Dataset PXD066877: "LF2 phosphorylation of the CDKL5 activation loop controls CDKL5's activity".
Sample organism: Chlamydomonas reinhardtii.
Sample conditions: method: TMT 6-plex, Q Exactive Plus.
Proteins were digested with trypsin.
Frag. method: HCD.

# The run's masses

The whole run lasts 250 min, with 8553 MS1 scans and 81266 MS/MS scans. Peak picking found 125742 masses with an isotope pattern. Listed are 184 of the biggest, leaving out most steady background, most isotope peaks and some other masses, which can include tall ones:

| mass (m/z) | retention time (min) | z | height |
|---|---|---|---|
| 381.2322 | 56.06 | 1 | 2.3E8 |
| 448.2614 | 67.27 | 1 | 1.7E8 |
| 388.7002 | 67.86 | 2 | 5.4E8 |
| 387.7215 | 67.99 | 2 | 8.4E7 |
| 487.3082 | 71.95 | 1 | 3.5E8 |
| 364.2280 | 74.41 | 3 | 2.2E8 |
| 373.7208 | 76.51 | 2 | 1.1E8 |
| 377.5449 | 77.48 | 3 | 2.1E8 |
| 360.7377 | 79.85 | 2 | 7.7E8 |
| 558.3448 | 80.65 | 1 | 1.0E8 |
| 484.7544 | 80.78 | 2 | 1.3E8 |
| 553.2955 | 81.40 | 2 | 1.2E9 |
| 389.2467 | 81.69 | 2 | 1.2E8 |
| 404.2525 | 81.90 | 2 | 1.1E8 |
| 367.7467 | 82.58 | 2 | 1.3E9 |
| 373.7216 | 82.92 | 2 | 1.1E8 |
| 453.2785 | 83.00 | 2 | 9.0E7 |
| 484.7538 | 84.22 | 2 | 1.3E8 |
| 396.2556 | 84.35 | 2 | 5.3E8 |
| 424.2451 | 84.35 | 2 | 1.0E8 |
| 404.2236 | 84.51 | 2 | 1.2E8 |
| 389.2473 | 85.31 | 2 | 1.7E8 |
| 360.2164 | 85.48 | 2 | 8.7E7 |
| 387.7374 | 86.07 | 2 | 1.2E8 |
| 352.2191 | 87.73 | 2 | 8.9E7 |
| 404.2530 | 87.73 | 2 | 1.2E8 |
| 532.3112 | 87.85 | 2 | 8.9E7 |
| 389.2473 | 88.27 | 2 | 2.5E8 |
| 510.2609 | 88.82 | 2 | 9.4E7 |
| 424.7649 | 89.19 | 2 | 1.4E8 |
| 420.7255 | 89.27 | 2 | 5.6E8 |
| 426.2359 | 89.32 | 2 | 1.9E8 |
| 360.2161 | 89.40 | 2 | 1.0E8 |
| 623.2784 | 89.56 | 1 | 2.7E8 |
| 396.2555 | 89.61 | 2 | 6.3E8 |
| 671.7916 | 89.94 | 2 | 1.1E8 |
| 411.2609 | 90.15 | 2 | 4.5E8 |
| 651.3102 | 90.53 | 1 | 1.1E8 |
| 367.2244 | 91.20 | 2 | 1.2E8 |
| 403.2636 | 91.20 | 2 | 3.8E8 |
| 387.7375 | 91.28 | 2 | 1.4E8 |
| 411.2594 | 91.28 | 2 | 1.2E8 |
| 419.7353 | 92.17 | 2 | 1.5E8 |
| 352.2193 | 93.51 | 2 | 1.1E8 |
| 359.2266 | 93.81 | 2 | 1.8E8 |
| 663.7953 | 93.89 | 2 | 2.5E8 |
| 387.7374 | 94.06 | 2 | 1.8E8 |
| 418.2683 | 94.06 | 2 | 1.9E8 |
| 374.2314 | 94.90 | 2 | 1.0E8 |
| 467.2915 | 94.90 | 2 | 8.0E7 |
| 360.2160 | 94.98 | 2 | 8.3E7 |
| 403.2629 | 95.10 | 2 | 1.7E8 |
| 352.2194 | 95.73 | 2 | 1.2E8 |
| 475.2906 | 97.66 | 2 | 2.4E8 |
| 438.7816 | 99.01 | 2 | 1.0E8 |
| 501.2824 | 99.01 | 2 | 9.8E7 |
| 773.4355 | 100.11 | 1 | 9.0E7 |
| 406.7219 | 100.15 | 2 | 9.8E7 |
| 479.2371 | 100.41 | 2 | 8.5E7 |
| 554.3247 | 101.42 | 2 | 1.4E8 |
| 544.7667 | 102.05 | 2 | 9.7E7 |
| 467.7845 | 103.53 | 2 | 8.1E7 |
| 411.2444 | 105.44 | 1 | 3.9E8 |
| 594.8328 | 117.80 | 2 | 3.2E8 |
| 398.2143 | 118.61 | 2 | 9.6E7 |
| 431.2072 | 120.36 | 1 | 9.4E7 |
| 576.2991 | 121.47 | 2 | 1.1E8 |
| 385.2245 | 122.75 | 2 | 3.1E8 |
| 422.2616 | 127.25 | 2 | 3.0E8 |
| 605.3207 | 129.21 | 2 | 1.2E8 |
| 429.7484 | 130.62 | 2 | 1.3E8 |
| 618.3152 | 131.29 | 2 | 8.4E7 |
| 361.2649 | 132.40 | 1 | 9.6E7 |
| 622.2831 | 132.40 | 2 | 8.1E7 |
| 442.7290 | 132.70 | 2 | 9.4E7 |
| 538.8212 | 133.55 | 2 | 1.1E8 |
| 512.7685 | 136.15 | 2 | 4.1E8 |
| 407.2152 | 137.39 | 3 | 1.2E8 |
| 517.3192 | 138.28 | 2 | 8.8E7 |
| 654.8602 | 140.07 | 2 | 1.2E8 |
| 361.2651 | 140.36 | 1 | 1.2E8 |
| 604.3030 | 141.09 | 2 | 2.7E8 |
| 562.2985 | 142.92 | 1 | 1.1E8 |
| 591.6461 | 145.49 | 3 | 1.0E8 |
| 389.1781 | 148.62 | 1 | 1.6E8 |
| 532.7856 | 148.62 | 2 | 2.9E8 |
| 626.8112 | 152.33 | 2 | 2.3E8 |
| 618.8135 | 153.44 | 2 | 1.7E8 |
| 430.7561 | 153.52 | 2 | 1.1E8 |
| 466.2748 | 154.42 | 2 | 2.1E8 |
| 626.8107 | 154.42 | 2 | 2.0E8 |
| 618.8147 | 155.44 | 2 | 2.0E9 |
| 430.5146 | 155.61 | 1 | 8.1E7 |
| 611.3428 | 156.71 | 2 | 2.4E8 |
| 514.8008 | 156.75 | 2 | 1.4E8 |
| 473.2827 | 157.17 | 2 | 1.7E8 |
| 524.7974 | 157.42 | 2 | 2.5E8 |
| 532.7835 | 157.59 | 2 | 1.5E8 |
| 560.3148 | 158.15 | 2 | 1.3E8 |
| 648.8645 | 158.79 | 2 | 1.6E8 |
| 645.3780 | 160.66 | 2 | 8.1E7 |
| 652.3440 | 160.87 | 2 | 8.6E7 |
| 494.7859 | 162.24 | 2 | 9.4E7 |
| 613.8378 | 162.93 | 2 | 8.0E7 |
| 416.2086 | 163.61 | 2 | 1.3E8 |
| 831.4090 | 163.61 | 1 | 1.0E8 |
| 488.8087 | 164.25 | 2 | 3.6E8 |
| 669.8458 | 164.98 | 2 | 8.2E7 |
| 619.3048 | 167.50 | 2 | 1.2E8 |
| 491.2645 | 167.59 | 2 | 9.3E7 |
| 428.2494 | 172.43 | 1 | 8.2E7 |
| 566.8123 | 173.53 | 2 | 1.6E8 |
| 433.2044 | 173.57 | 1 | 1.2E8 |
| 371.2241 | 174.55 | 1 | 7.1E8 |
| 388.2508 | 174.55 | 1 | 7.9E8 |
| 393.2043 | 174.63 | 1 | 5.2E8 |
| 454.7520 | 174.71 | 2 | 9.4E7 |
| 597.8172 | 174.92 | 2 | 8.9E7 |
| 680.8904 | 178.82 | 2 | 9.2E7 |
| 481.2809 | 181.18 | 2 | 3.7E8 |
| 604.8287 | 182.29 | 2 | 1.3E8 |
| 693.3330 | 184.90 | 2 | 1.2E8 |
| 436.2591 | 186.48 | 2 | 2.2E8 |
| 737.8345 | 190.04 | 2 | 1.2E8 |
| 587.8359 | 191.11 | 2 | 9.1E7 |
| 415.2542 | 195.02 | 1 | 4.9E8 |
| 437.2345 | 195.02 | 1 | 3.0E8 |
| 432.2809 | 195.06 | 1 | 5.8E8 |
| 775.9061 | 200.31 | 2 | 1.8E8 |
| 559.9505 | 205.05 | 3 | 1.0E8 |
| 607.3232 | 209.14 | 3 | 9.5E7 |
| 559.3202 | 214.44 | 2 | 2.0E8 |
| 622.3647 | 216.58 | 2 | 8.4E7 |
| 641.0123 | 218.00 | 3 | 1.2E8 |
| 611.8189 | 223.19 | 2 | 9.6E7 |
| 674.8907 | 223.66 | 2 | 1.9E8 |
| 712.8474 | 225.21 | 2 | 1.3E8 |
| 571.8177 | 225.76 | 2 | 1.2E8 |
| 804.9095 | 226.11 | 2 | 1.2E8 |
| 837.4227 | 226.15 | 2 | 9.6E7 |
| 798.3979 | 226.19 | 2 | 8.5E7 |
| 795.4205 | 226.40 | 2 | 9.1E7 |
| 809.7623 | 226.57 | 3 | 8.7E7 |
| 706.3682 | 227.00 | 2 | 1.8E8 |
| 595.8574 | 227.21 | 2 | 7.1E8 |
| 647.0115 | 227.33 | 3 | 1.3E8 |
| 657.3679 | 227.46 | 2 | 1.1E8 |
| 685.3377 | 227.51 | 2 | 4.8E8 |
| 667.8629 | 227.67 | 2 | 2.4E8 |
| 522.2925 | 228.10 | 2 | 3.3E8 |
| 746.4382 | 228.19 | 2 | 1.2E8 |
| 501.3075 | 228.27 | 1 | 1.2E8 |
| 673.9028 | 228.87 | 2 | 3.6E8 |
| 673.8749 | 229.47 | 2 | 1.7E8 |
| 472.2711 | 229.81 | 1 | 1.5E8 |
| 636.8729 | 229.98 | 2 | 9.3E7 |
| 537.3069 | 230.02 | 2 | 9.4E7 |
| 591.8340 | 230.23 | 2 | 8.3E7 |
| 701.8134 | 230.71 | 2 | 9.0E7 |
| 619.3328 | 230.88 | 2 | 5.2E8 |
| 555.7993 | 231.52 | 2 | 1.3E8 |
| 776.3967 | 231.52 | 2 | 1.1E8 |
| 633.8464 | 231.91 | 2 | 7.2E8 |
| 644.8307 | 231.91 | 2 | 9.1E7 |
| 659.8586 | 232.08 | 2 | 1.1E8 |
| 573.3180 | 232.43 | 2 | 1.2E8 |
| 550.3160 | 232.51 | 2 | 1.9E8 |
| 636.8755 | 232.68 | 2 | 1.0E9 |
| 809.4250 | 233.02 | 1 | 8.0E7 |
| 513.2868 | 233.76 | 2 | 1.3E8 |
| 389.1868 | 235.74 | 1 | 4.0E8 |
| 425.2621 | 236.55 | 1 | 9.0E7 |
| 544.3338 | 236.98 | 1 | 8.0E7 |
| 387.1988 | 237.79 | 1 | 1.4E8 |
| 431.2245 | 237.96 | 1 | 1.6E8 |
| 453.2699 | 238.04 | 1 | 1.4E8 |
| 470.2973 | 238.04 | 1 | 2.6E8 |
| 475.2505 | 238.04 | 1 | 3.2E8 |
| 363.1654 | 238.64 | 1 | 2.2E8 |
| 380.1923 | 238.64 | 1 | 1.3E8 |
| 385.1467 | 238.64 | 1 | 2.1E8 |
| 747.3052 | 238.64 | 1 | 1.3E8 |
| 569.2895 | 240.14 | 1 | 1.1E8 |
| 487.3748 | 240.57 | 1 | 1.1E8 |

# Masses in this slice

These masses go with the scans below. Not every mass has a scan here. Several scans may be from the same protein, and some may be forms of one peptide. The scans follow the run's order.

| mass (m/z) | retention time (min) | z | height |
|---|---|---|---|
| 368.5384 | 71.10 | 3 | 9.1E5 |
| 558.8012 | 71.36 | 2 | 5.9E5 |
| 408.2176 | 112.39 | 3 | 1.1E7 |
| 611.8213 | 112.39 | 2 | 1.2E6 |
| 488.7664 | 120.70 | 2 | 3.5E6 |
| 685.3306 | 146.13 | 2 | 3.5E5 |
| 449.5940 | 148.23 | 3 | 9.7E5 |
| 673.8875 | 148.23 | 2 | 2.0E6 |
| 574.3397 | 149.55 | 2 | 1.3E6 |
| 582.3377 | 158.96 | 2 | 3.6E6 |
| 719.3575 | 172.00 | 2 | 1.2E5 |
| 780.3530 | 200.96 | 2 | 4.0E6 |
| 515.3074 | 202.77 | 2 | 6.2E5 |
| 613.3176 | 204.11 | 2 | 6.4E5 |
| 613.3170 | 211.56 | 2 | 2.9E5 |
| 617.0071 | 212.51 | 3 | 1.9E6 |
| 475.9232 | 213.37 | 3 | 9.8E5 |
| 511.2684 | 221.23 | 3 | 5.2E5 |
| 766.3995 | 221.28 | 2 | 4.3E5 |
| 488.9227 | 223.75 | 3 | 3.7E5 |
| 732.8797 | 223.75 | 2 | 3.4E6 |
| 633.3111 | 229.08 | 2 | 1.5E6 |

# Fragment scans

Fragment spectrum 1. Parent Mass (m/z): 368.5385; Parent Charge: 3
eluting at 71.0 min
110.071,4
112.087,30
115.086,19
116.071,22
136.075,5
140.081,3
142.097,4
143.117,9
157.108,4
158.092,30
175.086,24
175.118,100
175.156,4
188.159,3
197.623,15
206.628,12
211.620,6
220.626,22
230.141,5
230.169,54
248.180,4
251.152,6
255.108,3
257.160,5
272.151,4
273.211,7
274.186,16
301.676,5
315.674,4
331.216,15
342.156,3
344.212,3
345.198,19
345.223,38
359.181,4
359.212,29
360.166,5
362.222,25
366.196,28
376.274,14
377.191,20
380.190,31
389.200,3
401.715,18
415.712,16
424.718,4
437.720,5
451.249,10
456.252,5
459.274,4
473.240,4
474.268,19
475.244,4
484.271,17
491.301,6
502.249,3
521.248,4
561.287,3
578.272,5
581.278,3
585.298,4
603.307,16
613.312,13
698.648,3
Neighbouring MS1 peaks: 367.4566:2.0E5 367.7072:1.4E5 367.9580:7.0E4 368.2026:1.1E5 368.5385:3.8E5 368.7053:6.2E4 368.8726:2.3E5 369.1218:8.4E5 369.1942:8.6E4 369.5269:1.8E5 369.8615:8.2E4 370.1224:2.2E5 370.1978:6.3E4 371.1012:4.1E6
Fragment assignments: 175.118 [y1], 274.186 [y2], 345.223 [y3], 474.268 [y4], 603.307 [y5], 345.198 [b1], 251.152 [b2(2+)], 315.674 [b3(2+)], 380.190 [b4(2+)], 415.712 [b5(2+)], 157.108 [y1-H2O], 158.092 [y1-NH3], 257.160 [y2-NH3], 456.252 [y4-H2O], 585.298 [y5-H2O], 484.271 [b2-NH3], 613.312 [b3-NH3], 112.087 [immonium R-NH3], 230.169 [tag ion]
Call: [TMT6plex]-DREEAVR [probable]

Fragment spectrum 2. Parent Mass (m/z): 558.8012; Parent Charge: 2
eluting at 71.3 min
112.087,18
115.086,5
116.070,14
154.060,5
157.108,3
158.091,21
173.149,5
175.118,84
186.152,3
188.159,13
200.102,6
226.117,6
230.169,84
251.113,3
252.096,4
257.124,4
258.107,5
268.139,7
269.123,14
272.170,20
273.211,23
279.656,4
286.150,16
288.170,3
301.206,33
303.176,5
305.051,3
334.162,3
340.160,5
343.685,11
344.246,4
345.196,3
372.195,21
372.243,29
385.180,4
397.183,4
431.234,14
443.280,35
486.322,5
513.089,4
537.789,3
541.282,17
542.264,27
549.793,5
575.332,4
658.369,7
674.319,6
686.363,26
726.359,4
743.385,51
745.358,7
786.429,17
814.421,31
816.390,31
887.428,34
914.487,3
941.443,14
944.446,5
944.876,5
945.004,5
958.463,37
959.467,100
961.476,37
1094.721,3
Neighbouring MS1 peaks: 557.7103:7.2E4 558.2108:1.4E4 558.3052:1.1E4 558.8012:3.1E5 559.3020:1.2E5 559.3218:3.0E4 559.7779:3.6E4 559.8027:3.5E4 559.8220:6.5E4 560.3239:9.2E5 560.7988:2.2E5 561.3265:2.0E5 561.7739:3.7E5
Fragment assignments: 175.118 [y1], 303.176 [y2], 431.234 [y4], 674.319 [y6], 745.358 [y7], 816.390 [y8], 301.206 [b1], 372.243 [b2], 443.280 [b3], 686.363 [b5], 743.385 [b6], 814.421 [b7], 157.108 [y1-H2O], 158.091 [y1-NH3], 286.150 [y2-NH3], 542.264 [y5-NH3], 726.359 [b6-NH3], 273.211 [a1], 344.246 [a2], 658.369 [a5], 786.429 [a7], 549.793 [prec-H2O(2+)], 200.102 [int AQ], 257.124 [int QGA], 258.107 [int AAD], 385.180 [int QGAQ], 112.087 [immonium R-NH3], 230.169 [tag ion]
Call: [TMT6plex]-AAADQGAQR [secure]

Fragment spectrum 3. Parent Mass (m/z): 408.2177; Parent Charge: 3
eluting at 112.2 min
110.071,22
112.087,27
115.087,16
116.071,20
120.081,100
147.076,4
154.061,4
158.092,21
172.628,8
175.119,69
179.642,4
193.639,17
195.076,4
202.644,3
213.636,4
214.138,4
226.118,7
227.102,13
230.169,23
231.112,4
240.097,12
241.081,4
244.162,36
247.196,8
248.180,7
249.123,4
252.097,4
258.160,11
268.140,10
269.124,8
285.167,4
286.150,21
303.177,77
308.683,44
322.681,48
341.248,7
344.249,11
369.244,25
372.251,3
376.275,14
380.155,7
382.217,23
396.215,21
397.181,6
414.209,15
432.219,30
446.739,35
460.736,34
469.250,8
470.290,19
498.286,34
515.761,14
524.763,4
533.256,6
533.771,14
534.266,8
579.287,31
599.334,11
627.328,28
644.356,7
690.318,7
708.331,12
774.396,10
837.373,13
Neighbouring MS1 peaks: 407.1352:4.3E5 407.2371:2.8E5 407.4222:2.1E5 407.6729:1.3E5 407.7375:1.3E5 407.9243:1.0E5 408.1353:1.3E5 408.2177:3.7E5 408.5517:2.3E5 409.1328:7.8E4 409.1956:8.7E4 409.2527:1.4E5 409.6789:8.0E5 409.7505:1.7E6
Fragment assignments: 175.119 [y1], 303.177 [y2], 432.219 [y3], 579.287 [y4], 708.331 [y5], 837.373 [y6], 193.639 [b1(2+)], 258.160 [b2(2+)], 644.356 [b3], 322.681 [b3(2+)], 396.215 [b4(2+)], 460.736 [b5(2+)], 524.763 [b6(2+)], 158.092 [y1-NH3], 285.167 [y2-H2O], 286.150 [y2-NH3], 414.209 [y3-H2O], 690.318 [y5-H2O], 498.286 [b2-NH3], 627.328 [b3-NH3], 774.396 [b4-NH3], 515.761 [b6-H2O(2+)], 112.087 [immonium R-NH3], 120.081 [immonium F], 230.169 [tag ion]
Call: [TMT6plex]-REEFEQR [secure]

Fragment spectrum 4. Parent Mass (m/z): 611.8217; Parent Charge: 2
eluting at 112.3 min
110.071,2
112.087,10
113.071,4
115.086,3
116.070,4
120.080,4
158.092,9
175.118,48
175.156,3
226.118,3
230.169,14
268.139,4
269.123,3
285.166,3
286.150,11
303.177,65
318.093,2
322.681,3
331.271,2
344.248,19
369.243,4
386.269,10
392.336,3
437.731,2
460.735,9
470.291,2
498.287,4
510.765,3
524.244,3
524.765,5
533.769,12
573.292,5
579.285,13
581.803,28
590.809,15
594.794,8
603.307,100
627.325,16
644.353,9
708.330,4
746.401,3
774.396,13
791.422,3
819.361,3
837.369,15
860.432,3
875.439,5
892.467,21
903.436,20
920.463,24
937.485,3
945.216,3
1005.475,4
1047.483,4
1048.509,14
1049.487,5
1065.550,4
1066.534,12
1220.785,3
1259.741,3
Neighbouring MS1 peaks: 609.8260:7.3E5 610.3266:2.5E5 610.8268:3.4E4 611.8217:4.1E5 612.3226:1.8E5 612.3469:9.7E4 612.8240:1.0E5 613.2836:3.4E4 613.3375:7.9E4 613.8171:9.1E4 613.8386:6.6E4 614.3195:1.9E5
Same neutral mass as scan 3, in a different charge state and at about the same time. Recurring here: that scan's b3, b5(2+), b6(2+), y1, y2, y4, y5 and y6.
Fragment assignments: 175.118 [y1], 303.177 [y2], 579.285 [y4], 708.330 [y5], 837.369 [y6], 386.269 [b1], 644.353 [b3], 791.422 [b4], 920.463 [b5], 460.735 [b5(2+)], 524.765 [b6(2+)], 158.092 [y1-NH3], 285.166 [y2-H2O], 286.150 [y2-NH3], 819.361 [y6-H2O], 498.287 [b2-NH3], 627.325 [b3-NH3], 774.396 [b4-NH3], 903.436 [b5-NH3], 892.467 [a5], 603.307 [prec-NH3(2+)], 112.087 [immonium R-NH3], 120.080 [immonium F], 230.169 [tag ion]
Call: [TMT6plex]-REEFEQR [secure]

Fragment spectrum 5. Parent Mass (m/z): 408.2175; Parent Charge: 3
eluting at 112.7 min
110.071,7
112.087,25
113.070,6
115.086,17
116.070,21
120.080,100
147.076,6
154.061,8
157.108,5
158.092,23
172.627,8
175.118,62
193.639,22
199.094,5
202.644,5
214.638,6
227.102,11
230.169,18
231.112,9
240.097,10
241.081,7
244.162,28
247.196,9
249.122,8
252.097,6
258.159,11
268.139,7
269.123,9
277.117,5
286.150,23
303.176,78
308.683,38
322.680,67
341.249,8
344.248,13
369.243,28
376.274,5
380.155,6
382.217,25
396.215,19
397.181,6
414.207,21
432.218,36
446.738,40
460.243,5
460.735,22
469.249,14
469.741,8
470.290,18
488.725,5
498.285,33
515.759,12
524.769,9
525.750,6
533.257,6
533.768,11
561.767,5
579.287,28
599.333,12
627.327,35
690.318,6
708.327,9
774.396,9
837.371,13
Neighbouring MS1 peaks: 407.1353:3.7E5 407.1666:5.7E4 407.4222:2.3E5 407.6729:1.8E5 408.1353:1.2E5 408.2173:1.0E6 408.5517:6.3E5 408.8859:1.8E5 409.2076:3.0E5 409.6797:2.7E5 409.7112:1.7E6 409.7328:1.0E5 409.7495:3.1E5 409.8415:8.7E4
Same precursor as scan 3. Recurring here: that scan's b5(2+), b6(2+), y1, y2, y3, y4, y5 and y6.
Fragment assignments: 175.118 [y1], 303.176 [y2], 432.218 [y3], 579.287 [y4], 708.327 [y5], 837.371 [y6], 193.639 [b1(2+)], 258.159 [b2(2+)], 322.680 [b3(2+)], 396.215 [b4(2+)], 460.735 [b5(2+)], 524.769 [b6(2+)], 157.108 [y1-H2O], 158.092 [y1-NH3], 286.150 [y2-NH3], 414.207 [y3-H2O], 690.318 [y5-H2O], 498.285 [b2-NH3], 627.327 [b3-NH3], 774.396 [b4-NH3], 515.759 [b6-H2O(2+)], 249.122 [int EF-CO], 277.117 [int EF], 112.087 [immonium R-NH3], 120.080 [immonium F], 230.169 [tag ion]
Call: [TMT6plex]-REEFEQR [secure]

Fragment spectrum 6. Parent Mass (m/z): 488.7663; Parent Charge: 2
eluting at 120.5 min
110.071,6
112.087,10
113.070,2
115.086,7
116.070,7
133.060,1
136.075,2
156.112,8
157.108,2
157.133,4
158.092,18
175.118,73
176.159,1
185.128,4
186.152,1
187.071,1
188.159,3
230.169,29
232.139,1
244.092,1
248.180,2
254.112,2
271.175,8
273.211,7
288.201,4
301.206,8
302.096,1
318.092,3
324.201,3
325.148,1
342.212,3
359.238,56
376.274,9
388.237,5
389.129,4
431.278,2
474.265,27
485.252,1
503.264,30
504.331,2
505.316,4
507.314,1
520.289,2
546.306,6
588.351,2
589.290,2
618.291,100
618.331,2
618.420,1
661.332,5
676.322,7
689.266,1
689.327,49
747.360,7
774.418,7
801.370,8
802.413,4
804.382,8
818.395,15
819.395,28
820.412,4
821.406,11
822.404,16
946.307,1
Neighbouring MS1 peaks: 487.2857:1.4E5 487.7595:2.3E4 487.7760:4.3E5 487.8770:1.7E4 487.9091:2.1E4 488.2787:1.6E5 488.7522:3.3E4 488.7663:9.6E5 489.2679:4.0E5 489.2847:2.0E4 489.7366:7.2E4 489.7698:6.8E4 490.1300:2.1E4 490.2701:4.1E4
Fragment assignments: 175.118 [y1], 288.201 [y2], 359.238 [y3], 474.265 [y4], 589.290 [y5], 676.322 [y6], 301.206 [b1], 388.237 [b2], 503.264 [b3], 618.291 [b4], 689.327 [b5], 802.413 [b6], 157.108 [y1-H2O], 158.092 [y1-NH3], 271.175 [y2-NH3], 342.212 [y3-NH3], 485.252 [b3-H2O], 273.211 [a1], 661.332 [a5], 774.418 [a6], 157.133 [int AL-CO], 185.128 [int AL], 187.071 [int DA], 302.096 [int DDA], 318.092 [int SDD], 389.129 [int SDDA], 112.087 [immonium R-NH3], 230.169 [tag ion]
Call: [TMT6plex]-ASDDALR [secure]

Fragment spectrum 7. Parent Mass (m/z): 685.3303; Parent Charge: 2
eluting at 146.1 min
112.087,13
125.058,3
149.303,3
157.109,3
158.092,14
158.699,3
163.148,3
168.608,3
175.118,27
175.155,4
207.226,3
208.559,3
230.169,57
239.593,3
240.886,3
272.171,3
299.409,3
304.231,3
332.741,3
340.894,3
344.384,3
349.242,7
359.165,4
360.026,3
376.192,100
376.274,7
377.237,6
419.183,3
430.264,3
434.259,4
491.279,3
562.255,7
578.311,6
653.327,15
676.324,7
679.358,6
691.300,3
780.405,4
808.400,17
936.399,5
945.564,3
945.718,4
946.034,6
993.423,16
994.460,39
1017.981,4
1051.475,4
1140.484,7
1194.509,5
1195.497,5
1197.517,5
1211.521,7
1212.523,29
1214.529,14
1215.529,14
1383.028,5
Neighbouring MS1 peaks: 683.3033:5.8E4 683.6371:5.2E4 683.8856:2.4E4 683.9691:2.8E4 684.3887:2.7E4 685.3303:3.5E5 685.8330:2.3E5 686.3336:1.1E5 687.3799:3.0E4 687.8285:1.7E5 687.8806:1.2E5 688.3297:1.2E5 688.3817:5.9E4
Fragment assignments: 175.118 [y1], 376.192 [y4], 562.255 [y6], 691.300 [y7], 936.399 [y10], 993.423 [y11], 377.237 [b1], 434.259 [b2], 491.279 [b3], 578.311 [b4], 679.358 [b5], 808.400 [b6], 994.460 [b8], 1051.475 [b9], 157.109 [y1-H2O], 158.092 [y1-NH3], 359.165 [y4-NH3], 349.242 [a1], 780.405 [a6], 676.324 [prec-H2O(2+)], 112.087 [immonium R-NH3], 230.169 [tag ion]
Call: [TMT6plex]-FGGSTEADGGSR [secure]

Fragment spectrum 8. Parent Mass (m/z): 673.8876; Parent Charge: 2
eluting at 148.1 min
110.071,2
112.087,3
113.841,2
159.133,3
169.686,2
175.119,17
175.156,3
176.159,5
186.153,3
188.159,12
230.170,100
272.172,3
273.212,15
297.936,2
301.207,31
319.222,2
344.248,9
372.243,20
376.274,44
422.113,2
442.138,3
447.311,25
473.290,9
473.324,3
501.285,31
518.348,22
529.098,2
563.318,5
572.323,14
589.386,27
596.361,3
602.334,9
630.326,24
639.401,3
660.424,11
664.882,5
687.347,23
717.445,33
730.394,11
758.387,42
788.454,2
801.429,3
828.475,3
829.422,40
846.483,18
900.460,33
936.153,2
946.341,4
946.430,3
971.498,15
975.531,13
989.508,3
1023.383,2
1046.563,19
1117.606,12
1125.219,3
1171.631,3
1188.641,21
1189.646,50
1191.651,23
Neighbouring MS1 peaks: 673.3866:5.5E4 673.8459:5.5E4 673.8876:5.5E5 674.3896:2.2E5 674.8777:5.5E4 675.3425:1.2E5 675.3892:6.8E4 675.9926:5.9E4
Fragment assignments: 376.274 [y1], 447.311 [y2], 518.348 [y3], 589.386 [y4], 660.424 [y5], 717.445 [y6], 846.483 [y7], 975.531 [y8], 1046.563 [y9], 301.207 [b1], 372.243 [b2], 501.285 [b3], 630.326 [b4], 687.347 [b5], 758.387 [b6], 829.422 [b7], 900.460 [b8], 971.498 [b9], 828.475 [y7-H2O], 273.212 [a1], 344.248 [a2], 473.290 [a3], 602.334 [a4], 730.394 [a6], 801.429 [a7], 664.882 [prec-H2O(2+)], 230.170 [tag ion]
Call: [TMT6plex]-AAEEGAAAAK[TMT6plex] [secure]

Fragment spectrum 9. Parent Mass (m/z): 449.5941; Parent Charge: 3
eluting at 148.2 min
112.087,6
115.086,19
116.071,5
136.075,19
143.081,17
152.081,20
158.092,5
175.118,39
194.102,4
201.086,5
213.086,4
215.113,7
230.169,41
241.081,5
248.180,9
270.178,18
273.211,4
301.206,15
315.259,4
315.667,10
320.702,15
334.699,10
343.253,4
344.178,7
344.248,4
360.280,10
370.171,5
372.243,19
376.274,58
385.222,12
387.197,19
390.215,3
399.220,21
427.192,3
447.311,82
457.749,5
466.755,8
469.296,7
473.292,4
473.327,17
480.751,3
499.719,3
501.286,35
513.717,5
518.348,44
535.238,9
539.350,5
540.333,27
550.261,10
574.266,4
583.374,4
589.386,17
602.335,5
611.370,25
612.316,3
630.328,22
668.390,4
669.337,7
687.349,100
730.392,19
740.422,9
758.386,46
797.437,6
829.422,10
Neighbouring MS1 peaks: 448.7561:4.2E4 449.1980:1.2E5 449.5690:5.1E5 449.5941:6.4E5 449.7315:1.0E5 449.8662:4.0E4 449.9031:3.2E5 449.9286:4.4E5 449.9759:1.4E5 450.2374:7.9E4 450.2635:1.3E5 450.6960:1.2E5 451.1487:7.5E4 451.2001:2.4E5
The same neutral mass as scan 8, at another charge and at about the same time. The peaks in common include that scan's b4, b5, b6, b7, y1, y2, y3 and y4.
Fragment assignments: 376.274 [y1], 447.311 [y2], 518.348 [y3], 589.386 [y4], 301.206 [b1], 372.243 [b2], 501.286 [b3], 630.328 [b4], 687.349 [b5], 758.386 [b6], 829.422 [b7], 612.316 [b4-H2O], 669.337 [b5-H2O], 273.211 [a1], 344.248 [a2], 473.292 [a3], 602.335 [a4], 730.392 [a6], 115.086 [int AA-CO], 143.081 [int AA], 201.086 [int AE], 230.169 [tag ion]
Call: [TMT6plex]-AAEEGAAAAK[TMT6plex] [secure]

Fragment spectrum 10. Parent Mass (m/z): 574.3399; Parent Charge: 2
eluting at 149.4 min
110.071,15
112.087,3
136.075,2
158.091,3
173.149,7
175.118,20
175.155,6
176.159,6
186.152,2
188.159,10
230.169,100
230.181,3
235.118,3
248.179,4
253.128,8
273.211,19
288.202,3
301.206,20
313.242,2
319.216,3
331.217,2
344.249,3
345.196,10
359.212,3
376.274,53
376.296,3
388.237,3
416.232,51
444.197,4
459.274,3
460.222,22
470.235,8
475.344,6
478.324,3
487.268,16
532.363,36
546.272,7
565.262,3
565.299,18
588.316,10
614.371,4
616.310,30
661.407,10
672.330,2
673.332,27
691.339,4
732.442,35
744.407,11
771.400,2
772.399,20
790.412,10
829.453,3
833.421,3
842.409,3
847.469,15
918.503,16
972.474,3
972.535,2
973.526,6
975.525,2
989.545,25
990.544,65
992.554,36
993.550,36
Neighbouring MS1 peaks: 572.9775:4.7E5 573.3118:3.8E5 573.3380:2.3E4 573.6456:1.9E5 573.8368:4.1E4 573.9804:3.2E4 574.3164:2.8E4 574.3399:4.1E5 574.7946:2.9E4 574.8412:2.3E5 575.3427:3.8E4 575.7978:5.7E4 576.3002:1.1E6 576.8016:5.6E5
Fragment assignments: 376.274 [y1], 475.344 [y2], 532.363 [y3], 661.407 [y4], 732.442 [y5], 847.469 [y6], 301.206 [b1], 416.232 [b2], 487.268 [b3], 616.310 [b4], 673.332 [b5], 772.399 [b6], 829.453 [y6-H2O], 273.211 [a1], 388.237 [a2], 459.274 [a3], 588.316 [a4], 744.407 [a6], 230.169 [tag ion]
Call: [TMT6plex]-ADAEGVK[TMT6plex] [secure]

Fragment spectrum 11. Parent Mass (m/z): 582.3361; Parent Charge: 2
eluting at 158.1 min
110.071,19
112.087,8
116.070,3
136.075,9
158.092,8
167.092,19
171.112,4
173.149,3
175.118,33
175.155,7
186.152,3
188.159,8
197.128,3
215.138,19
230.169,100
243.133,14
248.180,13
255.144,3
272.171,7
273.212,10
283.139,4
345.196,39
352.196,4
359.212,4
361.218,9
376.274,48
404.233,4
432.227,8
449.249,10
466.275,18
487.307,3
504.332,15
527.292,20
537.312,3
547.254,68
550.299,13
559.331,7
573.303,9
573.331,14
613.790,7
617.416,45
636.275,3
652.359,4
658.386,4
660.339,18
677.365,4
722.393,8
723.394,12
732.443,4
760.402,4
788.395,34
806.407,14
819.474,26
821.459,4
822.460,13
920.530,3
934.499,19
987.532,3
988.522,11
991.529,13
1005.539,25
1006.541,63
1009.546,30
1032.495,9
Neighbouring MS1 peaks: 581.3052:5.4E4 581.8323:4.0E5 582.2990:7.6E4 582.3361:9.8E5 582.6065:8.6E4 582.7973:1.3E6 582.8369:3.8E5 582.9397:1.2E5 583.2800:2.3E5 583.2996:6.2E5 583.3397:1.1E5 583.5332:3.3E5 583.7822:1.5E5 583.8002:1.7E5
Fragment assignments: nothing assigned
Call: no reliable match

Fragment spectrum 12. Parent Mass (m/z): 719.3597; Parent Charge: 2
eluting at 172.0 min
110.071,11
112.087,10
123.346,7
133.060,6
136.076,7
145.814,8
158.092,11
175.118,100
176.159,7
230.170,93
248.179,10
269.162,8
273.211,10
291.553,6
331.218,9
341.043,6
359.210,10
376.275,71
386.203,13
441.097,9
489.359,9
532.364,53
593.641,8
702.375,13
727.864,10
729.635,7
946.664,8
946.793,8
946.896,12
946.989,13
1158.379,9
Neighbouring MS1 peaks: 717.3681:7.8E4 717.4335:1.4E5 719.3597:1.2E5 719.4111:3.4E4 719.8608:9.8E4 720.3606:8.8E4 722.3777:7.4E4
Fragment assignments: nothing assigned
Call: not identified

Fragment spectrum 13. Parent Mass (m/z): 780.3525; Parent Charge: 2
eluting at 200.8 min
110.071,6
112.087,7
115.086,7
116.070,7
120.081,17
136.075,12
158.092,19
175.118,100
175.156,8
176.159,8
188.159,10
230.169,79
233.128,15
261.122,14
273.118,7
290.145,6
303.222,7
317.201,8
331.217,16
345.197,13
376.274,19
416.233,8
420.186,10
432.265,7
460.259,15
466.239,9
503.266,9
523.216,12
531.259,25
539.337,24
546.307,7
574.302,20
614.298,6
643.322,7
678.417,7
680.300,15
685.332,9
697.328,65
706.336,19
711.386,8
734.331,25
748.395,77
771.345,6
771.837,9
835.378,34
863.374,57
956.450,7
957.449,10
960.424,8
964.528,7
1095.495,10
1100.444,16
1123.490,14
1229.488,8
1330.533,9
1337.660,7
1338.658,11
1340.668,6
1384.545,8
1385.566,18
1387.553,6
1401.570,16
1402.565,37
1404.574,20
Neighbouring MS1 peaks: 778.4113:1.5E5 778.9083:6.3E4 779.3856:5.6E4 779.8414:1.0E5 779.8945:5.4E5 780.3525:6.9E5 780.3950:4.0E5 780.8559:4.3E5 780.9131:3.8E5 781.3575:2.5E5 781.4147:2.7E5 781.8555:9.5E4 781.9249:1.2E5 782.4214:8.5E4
Fragment assignments: 175.118 [y1], 290.145 [y2], 697.328 [y5], 1100.444 [y8], 1229.488 [y9], 331.217 [b1], 460.259 [b2], 574.302 [b3], 734.331 [b4], 863.374 [b5], 960.424 [b6], 1123.490 [b7], 158.092 [y1-NH3], 273.118 [y2-NH3], 420.186 [y3-NH3], 680.300 [y5-NH3], 303.222 [a1], 432.265 [a2], 546.307 [a3], 706.336 [a4], 835.378 [a5], 1095.495 [a7], 771.345 [prec-H2O(2+)], 771.837 [prec-NH3(2+)], 233.128 [int PY-CO], 261.122 [int PY], 523.216 [int PYFD], 112.087 [immonium R-NH3], 120.081 [immonium F], 136.075 [immonium Y], 230.169 [tag ion]
Call: [TMT6plex]-TENC[Carbamidomethyl]EPYFDR [secure]

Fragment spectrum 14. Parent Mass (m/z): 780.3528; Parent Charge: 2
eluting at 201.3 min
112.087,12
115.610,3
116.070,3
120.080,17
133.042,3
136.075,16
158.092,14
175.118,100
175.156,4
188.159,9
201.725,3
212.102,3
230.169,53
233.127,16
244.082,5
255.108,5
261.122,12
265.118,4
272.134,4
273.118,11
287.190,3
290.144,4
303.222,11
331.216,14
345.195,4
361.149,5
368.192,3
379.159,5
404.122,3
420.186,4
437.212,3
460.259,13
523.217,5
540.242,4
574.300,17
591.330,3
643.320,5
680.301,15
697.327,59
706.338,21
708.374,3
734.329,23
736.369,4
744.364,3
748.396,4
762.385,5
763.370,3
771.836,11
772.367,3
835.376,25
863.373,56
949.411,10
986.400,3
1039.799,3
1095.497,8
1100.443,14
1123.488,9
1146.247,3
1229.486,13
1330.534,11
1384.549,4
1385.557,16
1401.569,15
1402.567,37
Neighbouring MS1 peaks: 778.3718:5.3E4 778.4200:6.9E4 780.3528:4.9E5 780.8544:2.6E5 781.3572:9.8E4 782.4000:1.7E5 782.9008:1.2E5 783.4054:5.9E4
Same precursor as scan 13. The peaks in common include that scan's b4, b5, b7, y1, y2, y5, y8 and y9.
Fragment assignments: 175.118 [y1], 290.144 [y2], 437.212 [y3], 697.327 [y5], 986.400 [y7], 1100.443 [y8], 1229.486 [y9], 331.216 [b1], 460.259 [b2], 574.300 [b3], 734.329 [b4], 863.373 [b5], 1123.488 [b7], 158.092 [y1-NH3], 272.134 [y2-H2O], 273.118 [y2-NH3], 420.186 [y3-NH3], 680.301 [y5-NH3], 303.222 [a1], 706.338 [a4], 835.376 [a5], 1095.497 [a7], 771.836 [prec-NH3(2+)], 233.127 [int PY-CO], 261.122 [int PY], 404.122 [int ENC[Carbamidomethyl]], 523.217 [int PYFD], 112.087 [immonium R-NH3], 120.080 [immonium F], 133.042 [immonium C(cam)], 136.075 [immonium Y], 230.169 [tag ion]
Call: [TMT6plex]-TENC[Carbamidomethyl]EPYFDR [secure]

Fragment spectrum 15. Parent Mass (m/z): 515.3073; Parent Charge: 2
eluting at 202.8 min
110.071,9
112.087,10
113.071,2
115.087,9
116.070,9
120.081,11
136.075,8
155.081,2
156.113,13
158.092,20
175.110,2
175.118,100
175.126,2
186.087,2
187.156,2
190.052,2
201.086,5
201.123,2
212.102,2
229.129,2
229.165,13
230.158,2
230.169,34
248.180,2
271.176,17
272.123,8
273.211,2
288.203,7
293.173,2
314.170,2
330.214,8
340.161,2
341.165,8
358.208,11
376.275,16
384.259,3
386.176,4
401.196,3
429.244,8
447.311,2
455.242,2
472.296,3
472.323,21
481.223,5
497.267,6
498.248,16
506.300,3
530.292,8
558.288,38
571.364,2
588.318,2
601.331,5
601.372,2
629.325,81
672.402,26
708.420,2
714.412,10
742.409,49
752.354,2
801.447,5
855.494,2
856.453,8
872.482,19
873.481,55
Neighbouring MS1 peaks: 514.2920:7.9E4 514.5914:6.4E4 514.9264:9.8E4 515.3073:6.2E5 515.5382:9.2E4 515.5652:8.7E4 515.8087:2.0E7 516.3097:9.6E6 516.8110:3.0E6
Fragment assignments: nothing assigned
Call: unidentified

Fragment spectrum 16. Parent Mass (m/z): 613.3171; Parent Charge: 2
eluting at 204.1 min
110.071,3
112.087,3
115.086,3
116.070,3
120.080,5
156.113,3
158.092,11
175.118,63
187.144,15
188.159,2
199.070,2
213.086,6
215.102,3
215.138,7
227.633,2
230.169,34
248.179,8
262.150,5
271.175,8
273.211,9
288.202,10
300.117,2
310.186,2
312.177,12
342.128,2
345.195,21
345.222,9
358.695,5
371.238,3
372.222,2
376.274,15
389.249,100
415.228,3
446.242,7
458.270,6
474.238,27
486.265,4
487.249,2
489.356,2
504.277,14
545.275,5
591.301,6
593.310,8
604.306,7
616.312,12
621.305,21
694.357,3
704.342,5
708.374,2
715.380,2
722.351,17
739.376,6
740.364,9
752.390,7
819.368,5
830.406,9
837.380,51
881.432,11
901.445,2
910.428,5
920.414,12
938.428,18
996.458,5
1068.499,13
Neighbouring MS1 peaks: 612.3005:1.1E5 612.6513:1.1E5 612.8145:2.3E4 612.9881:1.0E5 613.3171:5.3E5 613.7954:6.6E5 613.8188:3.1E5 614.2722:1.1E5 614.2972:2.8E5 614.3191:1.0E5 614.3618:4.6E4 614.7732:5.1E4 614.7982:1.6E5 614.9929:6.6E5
Fragment assignments: 175.118 [y1], 288.202 [y2], 389.249 [y3], 504.277 [y4], 591.301 [y5], 722.351 [b4], 837.380 [b5], 938.428 [b6], 158.092 [y1-NH3], 271.175 [y2-NH3], 371.238 [y3-H2O], 372.222 [y3-NH3], 486.265 [y4-H2O], 487.249 [y4-NH3], 704.342 [b4-H2O], 819.368 [b5-H2O], 920.414 [b6-H2O], 694.357 [a4], 910.428 [a6], 604.306 [prec-H2O(2+)], 187.144 [int TL-CO], 215.138 [int TL], 112.087 [immonium R-NH3], 120.080 [immonium F], 230.169 [tag ion]
Call: [TMT6plex]-EEFSDTLR [secure]

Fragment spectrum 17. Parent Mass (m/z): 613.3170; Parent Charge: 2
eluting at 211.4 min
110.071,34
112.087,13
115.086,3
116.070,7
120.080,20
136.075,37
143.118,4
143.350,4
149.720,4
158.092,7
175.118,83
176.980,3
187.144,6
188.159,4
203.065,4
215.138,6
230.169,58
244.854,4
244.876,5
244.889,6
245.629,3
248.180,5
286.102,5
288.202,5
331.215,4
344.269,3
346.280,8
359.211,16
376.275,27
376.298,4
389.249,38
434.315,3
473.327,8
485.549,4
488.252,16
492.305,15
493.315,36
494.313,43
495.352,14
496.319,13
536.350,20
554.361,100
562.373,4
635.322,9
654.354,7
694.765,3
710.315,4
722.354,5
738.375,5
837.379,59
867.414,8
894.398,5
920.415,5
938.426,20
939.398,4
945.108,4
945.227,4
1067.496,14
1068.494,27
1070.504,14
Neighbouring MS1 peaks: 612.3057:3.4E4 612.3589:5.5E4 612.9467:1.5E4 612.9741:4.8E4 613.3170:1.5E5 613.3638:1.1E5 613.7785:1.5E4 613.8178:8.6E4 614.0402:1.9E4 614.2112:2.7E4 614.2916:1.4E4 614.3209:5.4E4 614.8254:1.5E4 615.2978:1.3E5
The same precursor as scan 16, but 7 min later. The peaks in common include scan 16's b4, b5, b6, y1, y2 and y3.
Fragment assignments: 175.118 [y1], 288.202 [y2], 389.249 [y3], 738.375 [y6], 867.414 [y7], 359.211 [b1], 488.252 [b2], 635.322 [b3], 722.354 [b4], 837.379 [b5], 938.426 [b6], 158.092 [y1-NH3], 920.415 [b6-H2O], 331.215 [a1], 112.087 [immonium R-NH3], 120.080 [immonium F], 230.169 [tag ion]
Call: [TMT6plex]-EEFSDTLR [secure]

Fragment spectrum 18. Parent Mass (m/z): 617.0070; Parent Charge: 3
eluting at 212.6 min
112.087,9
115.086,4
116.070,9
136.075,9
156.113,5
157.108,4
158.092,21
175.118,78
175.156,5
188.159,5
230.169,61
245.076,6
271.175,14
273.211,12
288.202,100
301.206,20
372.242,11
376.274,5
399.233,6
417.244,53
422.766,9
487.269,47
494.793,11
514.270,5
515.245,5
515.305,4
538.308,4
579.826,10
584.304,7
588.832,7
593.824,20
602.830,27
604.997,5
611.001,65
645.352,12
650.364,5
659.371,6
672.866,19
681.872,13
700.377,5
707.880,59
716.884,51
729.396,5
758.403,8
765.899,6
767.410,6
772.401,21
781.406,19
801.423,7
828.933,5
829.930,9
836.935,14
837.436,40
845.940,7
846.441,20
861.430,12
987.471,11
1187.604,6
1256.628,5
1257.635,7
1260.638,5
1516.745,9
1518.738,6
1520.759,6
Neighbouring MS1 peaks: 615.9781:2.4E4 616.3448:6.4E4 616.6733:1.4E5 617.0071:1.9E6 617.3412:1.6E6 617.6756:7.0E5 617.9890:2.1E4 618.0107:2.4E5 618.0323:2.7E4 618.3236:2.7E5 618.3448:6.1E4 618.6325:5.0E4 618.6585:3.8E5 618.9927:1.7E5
Fragment assignments: 175.118 [y1], 716.884 [y12(2+)], 301.206 [b1], 487.269 [b3], 772.401 [b6], 729.396 [b11(2+)], 837.436 [b13(2+)], 157.108 [y1-H2O], 158.092 [y1-NH3], 707.880 [y12-H2O(2+)], 273.211 [a1], 245.076 [int DE], 112.087 [immonium R-NH3], 230.169 [tag ion]
Call: [TMT6plex]-ADAEGVK[TMT6plex]AAADESR at M+1 [outside chance] / [TMT6plex]-AAVRRLEGDM[Oxidation]SELR at M+1 [outside chance]
Another sequence also explains some of the peaks.

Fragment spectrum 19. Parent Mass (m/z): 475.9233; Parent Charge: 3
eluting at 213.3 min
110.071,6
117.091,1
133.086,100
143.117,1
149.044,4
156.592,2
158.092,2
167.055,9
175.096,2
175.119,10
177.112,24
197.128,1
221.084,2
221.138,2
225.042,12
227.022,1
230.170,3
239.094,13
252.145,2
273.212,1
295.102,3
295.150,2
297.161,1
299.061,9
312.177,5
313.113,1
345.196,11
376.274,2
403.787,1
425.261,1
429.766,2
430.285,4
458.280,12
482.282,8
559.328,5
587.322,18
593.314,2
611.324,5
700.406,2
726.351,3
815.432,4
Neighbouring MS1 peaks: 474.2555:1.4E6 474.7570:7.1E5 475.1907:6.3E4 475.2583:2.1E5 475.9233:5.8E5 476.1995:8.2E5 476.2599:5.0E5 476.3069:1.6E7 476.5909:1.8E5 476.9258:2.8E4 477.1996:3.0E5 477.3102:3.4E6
Fragment assignments: 175.119 [y1], 312.177 [y2], 156.592 [y2(2+)], 425.261 [y3], 482.282 [y4], 611.324 [y5], 726.351 [y6], 345.196 [b1], 458.280 [b2], 587.322 [b3], 700.406 [b4], 815.432 [b5], 158.092 [y1-NH3], 295.150 [y2-NH3], 593.314 [y5-H2O], 297.161 [y5-H2O(2+)], 430.285 [a2], 559.328 [a3], 110.071 [immonium H], 230.170 [tag ion]
Call: [TMT6plex]-DLELDEGIHR [secure]

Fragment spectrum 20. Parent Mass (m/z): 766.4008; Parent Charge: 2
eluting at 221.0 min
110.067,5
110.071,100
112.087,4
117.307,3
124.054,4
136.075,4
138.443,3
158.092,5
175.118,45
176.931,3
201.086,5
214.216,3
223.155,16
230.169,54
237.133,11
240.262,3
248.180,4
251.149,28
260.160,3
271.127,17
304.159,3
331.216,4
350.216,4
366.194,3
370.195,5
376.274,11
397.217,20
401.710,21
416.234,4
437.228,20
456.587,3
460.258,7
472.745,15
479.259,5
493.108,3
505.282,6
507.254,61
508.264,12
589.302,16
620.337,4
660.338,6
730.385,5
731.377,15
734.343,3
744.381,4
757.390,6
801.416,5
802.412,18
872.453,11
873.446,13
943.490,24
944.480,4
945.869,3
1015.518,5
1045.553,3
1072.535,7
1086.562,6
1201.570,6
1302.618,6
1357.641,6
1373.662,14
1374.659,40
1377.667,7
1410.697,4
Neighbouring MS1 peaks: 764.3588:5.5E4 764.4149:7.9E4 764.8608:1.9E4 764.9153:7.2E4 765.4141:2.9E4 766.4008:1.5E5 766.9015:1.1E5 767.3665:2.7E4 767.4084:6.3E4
Fragment assignments: 175.118 [y1], 304.159 [y2], 730.385 [y8], 801.416 [y9], 872.453 [y10], 943.490 [y11], 1072.535 [y12], 1201.570 [y13], 331.216 [b1], 460.258 [b2], 589.302 [b3], 660.338 [b4], 731.377 [b5], 802.412 [b6], 873.446 [b7], 944.480 [b8], 1015.518 [b9], 1086.562 [b10], 158.092 [y1-NH3], 757.390 [prec-H2O(2+)], 112.087 [immonium R-NH3], 230.169 [tag ion]
Call: [TMT6plex]-TEEAAAAAAAAAER [secure]

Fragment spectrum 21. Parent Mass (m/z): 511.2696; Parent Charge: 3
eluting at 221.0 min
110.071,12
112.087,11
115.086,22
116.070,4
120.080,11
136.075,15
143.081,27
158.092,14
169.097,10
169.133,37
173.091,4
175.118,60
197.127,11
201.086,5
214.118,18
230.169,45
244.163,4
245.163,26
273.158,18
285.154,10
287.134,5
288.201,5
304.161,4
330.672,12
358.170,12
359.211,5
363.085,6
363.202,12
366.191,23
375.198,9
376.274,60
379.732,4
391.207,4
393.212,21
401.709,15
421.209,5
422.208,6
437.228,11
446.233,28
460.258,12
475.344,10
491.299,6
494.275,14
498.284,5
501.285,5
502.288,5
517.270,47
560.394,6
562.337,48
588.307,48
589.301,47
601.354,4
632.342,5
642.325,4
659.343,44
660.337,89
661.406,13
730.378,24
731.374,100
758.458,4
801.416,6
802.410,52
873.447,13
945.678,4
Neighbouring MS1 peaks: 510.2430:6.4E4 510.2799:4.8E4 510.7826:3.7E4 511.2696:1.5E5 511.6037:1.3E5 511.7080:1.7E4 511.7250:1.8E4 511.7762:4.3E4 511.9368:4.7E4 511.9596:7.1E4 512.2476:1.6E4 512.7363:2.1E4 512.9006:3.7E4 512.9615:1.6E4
Same neutral mass as scan 20, in a different charge state and at about the same time. Shared peaks include that scan's b4, b5, b6, b7, y1, y2, y8 and y9.
Fragment assignments: 175.118 [y1], 304.161 [y2], 375.198 [y3], 446.233 [y4], 517.270 [y5], 588.307 [y6], 659.343 [y7], 730.378 [y8], 801.416 [y9], 460.258 [b2], 589.301 [b3], 660.337 [b4], 731.374 [b5], 802.410 [b6], 873.447 [b7], 158.092 [y1-NH3], 287.134 [y2-NH3], 358.170 [y3-NH3], 642.325 [b4-H2O], 632.342 [a4], 115.086 [int AA-CO], 143.081 [int AA], 173.091 [int EA-CO], 201.086 [int EA], 214.118 [int AAA], 285.154 [int AAAA], 112.087 [immonium R-NH3], 230.169 [tag ion]
Call: [TMT6plex]-TEEAAAAAAAAAER [secure]

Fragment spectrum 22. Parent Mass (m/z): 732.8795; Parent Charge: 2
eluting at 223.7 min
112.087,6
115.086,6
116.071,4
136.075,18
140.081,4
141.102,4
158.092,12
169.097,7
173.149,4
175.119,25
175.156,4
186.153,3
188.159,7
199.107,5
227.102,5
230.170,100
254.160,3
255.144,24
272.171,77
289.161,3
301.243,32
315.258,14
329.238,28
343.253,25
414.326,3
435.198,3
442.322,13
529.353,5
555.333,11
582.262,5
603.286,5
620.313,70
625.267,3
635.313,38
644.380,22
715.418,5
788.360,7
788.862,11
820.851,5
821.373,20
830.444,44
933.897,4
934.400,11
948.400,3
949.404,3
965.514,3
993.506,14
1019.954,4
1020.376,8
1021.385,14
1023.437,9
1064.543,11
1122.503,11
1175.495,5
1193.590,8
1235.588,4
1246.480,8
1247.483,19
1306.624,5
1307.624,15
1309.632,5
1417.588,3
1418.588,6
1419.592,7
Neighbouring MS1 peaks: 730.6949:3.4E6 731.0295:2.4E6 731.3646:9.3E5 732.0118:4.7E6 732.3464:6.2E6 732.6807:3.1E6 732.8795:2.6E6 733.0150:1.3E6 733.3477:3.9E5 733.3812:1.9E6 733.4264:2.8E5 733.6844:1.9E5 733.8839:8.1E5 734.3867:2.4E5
Fragment assignments: 175.119 [y1], 272.171 [y2], 635.313 [y5], 821.373 [y7], 1023.437 [y9], 1122.503 [y10], 343.253 [b1], 442.322 [b2], 529.353 [b3], 644.380 [b4], 715.418 [b5], 830.444 [b6], 993.506 [b7], 1064.543 [b8], 1193.590 [b9], 158.092 [y1-NH3], 254.160 [y2-H2O], 255.144 [y2-NH3], 315.258 [a1], 414.326 [a2], 965.514 [a7], 199.107 [int EP-CO], 227.102 [int EP], 112.087 [immonium R-NH3], 136.075 [immonium Y], 230.170 [tag ion]
Call: [TMT6plex]-LVSDADYAEPR [secure]

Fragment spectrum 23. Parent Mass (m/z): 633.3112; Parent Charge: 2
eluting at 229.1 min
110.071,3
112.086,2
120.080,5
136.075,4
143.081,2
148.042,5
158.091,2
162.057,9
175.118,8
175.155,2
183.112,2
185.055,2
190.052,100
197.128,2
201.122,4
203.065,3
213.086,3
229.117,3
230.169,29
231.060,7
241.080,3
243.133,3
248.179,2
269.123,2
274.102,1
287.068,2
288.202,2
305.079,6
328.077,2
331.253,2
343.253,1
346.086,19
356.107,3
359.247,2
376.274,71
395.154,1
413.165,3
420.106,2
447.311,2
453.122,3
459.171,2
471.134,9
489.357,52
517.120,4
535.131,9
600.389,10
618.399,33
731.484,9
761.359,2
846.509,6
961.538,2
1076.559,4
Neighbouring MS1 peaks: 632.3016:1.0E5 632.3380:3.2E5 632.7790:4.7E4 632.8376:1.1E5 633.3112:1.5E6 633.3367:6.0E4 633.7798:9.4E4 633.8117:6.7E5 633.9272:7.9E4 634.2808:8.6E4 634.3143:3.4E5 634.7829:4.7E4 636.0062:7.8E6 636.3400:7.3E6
Fragment assignments: 376.274 [y1], 489.357 [y2], 618.399 [y3], 731.484 [y4], 846.509 [y5], 961.538 [y6], 1076.559 [y7], 190.052 [b1], 305.079 [b2], 420.106 [b3], 535.131 [b4], 359.247 [y1-NH3], 600.389 [y3-H2O], 241.080 [b2-CH4SO], 287.068 [b2-H2O], 356.107 [b3-CH4SO], 471.134 [b4-CH4SO], 517.120 [b4-H2O], 162.057 [a1], 201.122 [int DL-CO], 203.065 [int DD-CO], 229.117 [int DL], 231.060 [int DD], 243.133 [int LE], 346.086 [int DDD], 459.171 [int DDDL], 230.169 [tag ion]
Call: [Acetyl]-M[Oxidation]DDDLEIK[TMT6plex] [secure]

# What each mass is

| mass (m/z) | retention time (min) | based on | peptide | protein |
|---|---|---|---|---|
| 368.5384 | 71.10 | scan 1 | [TMT6plex]-DREEAVR | Cilia- and flagella-associated protein 299 (A0A2K3D8T3) |
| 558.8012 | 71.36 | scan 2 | [TMT6plex]-AAADQGAQR | EF-hand domain-containing protein (A0A2K3DIL5) |
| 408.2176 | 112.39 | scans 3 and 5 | [TMT6plex]-REEFEQR | Cilia- and flagella-associated protein 299 (A0A2K3D8T3) |
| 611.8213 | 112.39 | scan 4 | [TMT6plex]-REEFEQR | Cilia- and flagella-associated protein 299 (A0A2K3D8T3) |
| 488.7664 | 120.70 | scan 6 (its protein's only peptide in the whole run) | [TMT6plex]-ASDDALR | Translocation and assembly module TamB C-terminal domain-containing protein (A0A2K3DSC4) (rests on one peptide) |
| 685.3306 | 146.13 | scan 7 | [TMT6plex]-FGGSTEADGGSR | EF-hand domain-containing protein (A0A2K3DIL5) |
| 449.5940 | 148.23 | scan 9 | [TMT6plex]-AAEEGAAAAK[TMT6plex] | EF-hand domain-containing protein (A0A2K3DIL5) |
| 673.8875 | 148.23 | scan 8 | [TMT6plex]-AAEEGAAAAK[TMT6plex] | EF-hand domain-containing protein (A0A2K3DIL5) |
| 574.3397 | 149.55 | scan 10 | [TMT6plex]-ADAEGVK[TMT6plex] | EF-hand domain-containing protein (A0A2K3DIL5) |
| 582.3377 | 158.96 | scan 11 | unassigned | - |
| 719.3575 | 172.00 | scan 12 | unassigned | - |
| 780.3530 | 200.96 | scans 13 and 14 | [TMT6plex]-TENC[Carbamidomethyl]EPYFDR | Cilia- and flagella-associated protein 299 (A0A2K3D8T3) |
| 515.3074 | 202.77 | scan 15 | unassigned | - |
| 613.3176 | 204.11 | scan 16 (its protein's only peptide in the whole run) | [TMT6plex]-EEFSDTLR | Uncharacterized protein (A0A2K3DS55) (rests on one peptide) |
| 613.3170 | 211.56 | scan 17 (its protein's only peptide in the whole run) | [TMT6plex]-EEFSDTLR | Uncharacterized protein (A0A2K3DS55) (rests on one peptide) |
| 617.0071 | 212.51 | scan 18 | [TMT6plex]-ADAEGVK[TMT6plex]AAADESR at M+1 (only a guess) | EF-hand domain-containing protein (A0A2K3DIL5), if the peptide is right |
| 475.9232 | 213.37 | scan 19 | [TMT6plex]-DLELDEGIHR | EF-hand domain-containing protein (A0A2K3DIL5) |
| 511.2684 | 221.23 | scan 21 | [TMT6plex]-TEEAAAAAAAAAER | EF-hand domain-containing protein (A0A2K3DIL5) |
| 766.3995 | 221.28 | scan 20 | [TMT6plex]-TEEAAAAAAAAAER | EF-hand domain-containing protein (A0A2K3DIL5) |
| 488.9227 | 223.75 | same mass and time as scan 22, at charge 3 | [TMT6plex]-LVSDADYAEPR | EF-hand domain-containing protein (A0A2K3DIL5) |
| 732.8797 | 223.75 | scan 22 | [TMT6plex]-LVSDADYAEPR | EF-hand domain-containing protein (A0A2K3DIL5) |
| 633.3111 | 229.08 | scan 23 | [Acetyl]-M[Oxidation]DDDLEIK[TMT6plex] | Cilia- and flagella-associated protein 299 (A0A2K3D8T3) |

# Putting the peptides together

- Scans 1, 3, 4, 5, 13, 14 and 23: 4 peptides of Cilia- and flagella-associated protein 299 (CHLRE_11g482200v5, A0A2K3D8T3). These scans cover residues 1-8, 61-67, 104-110 and 142-151 of its 237 residues.
- Scans 2, 7, 8, 9, 10, 19, 20, 21 and 22: 7 peptides of EF-hand domain-containing protein (CHLRE_07g314800v5, A0A2K3DIL5). These scans cover residues 115-125, 801-819, 956-969, 1431-1437, 1981-1990 and 2074-2085 of its 2147 residues. Scan 18 may belong here too.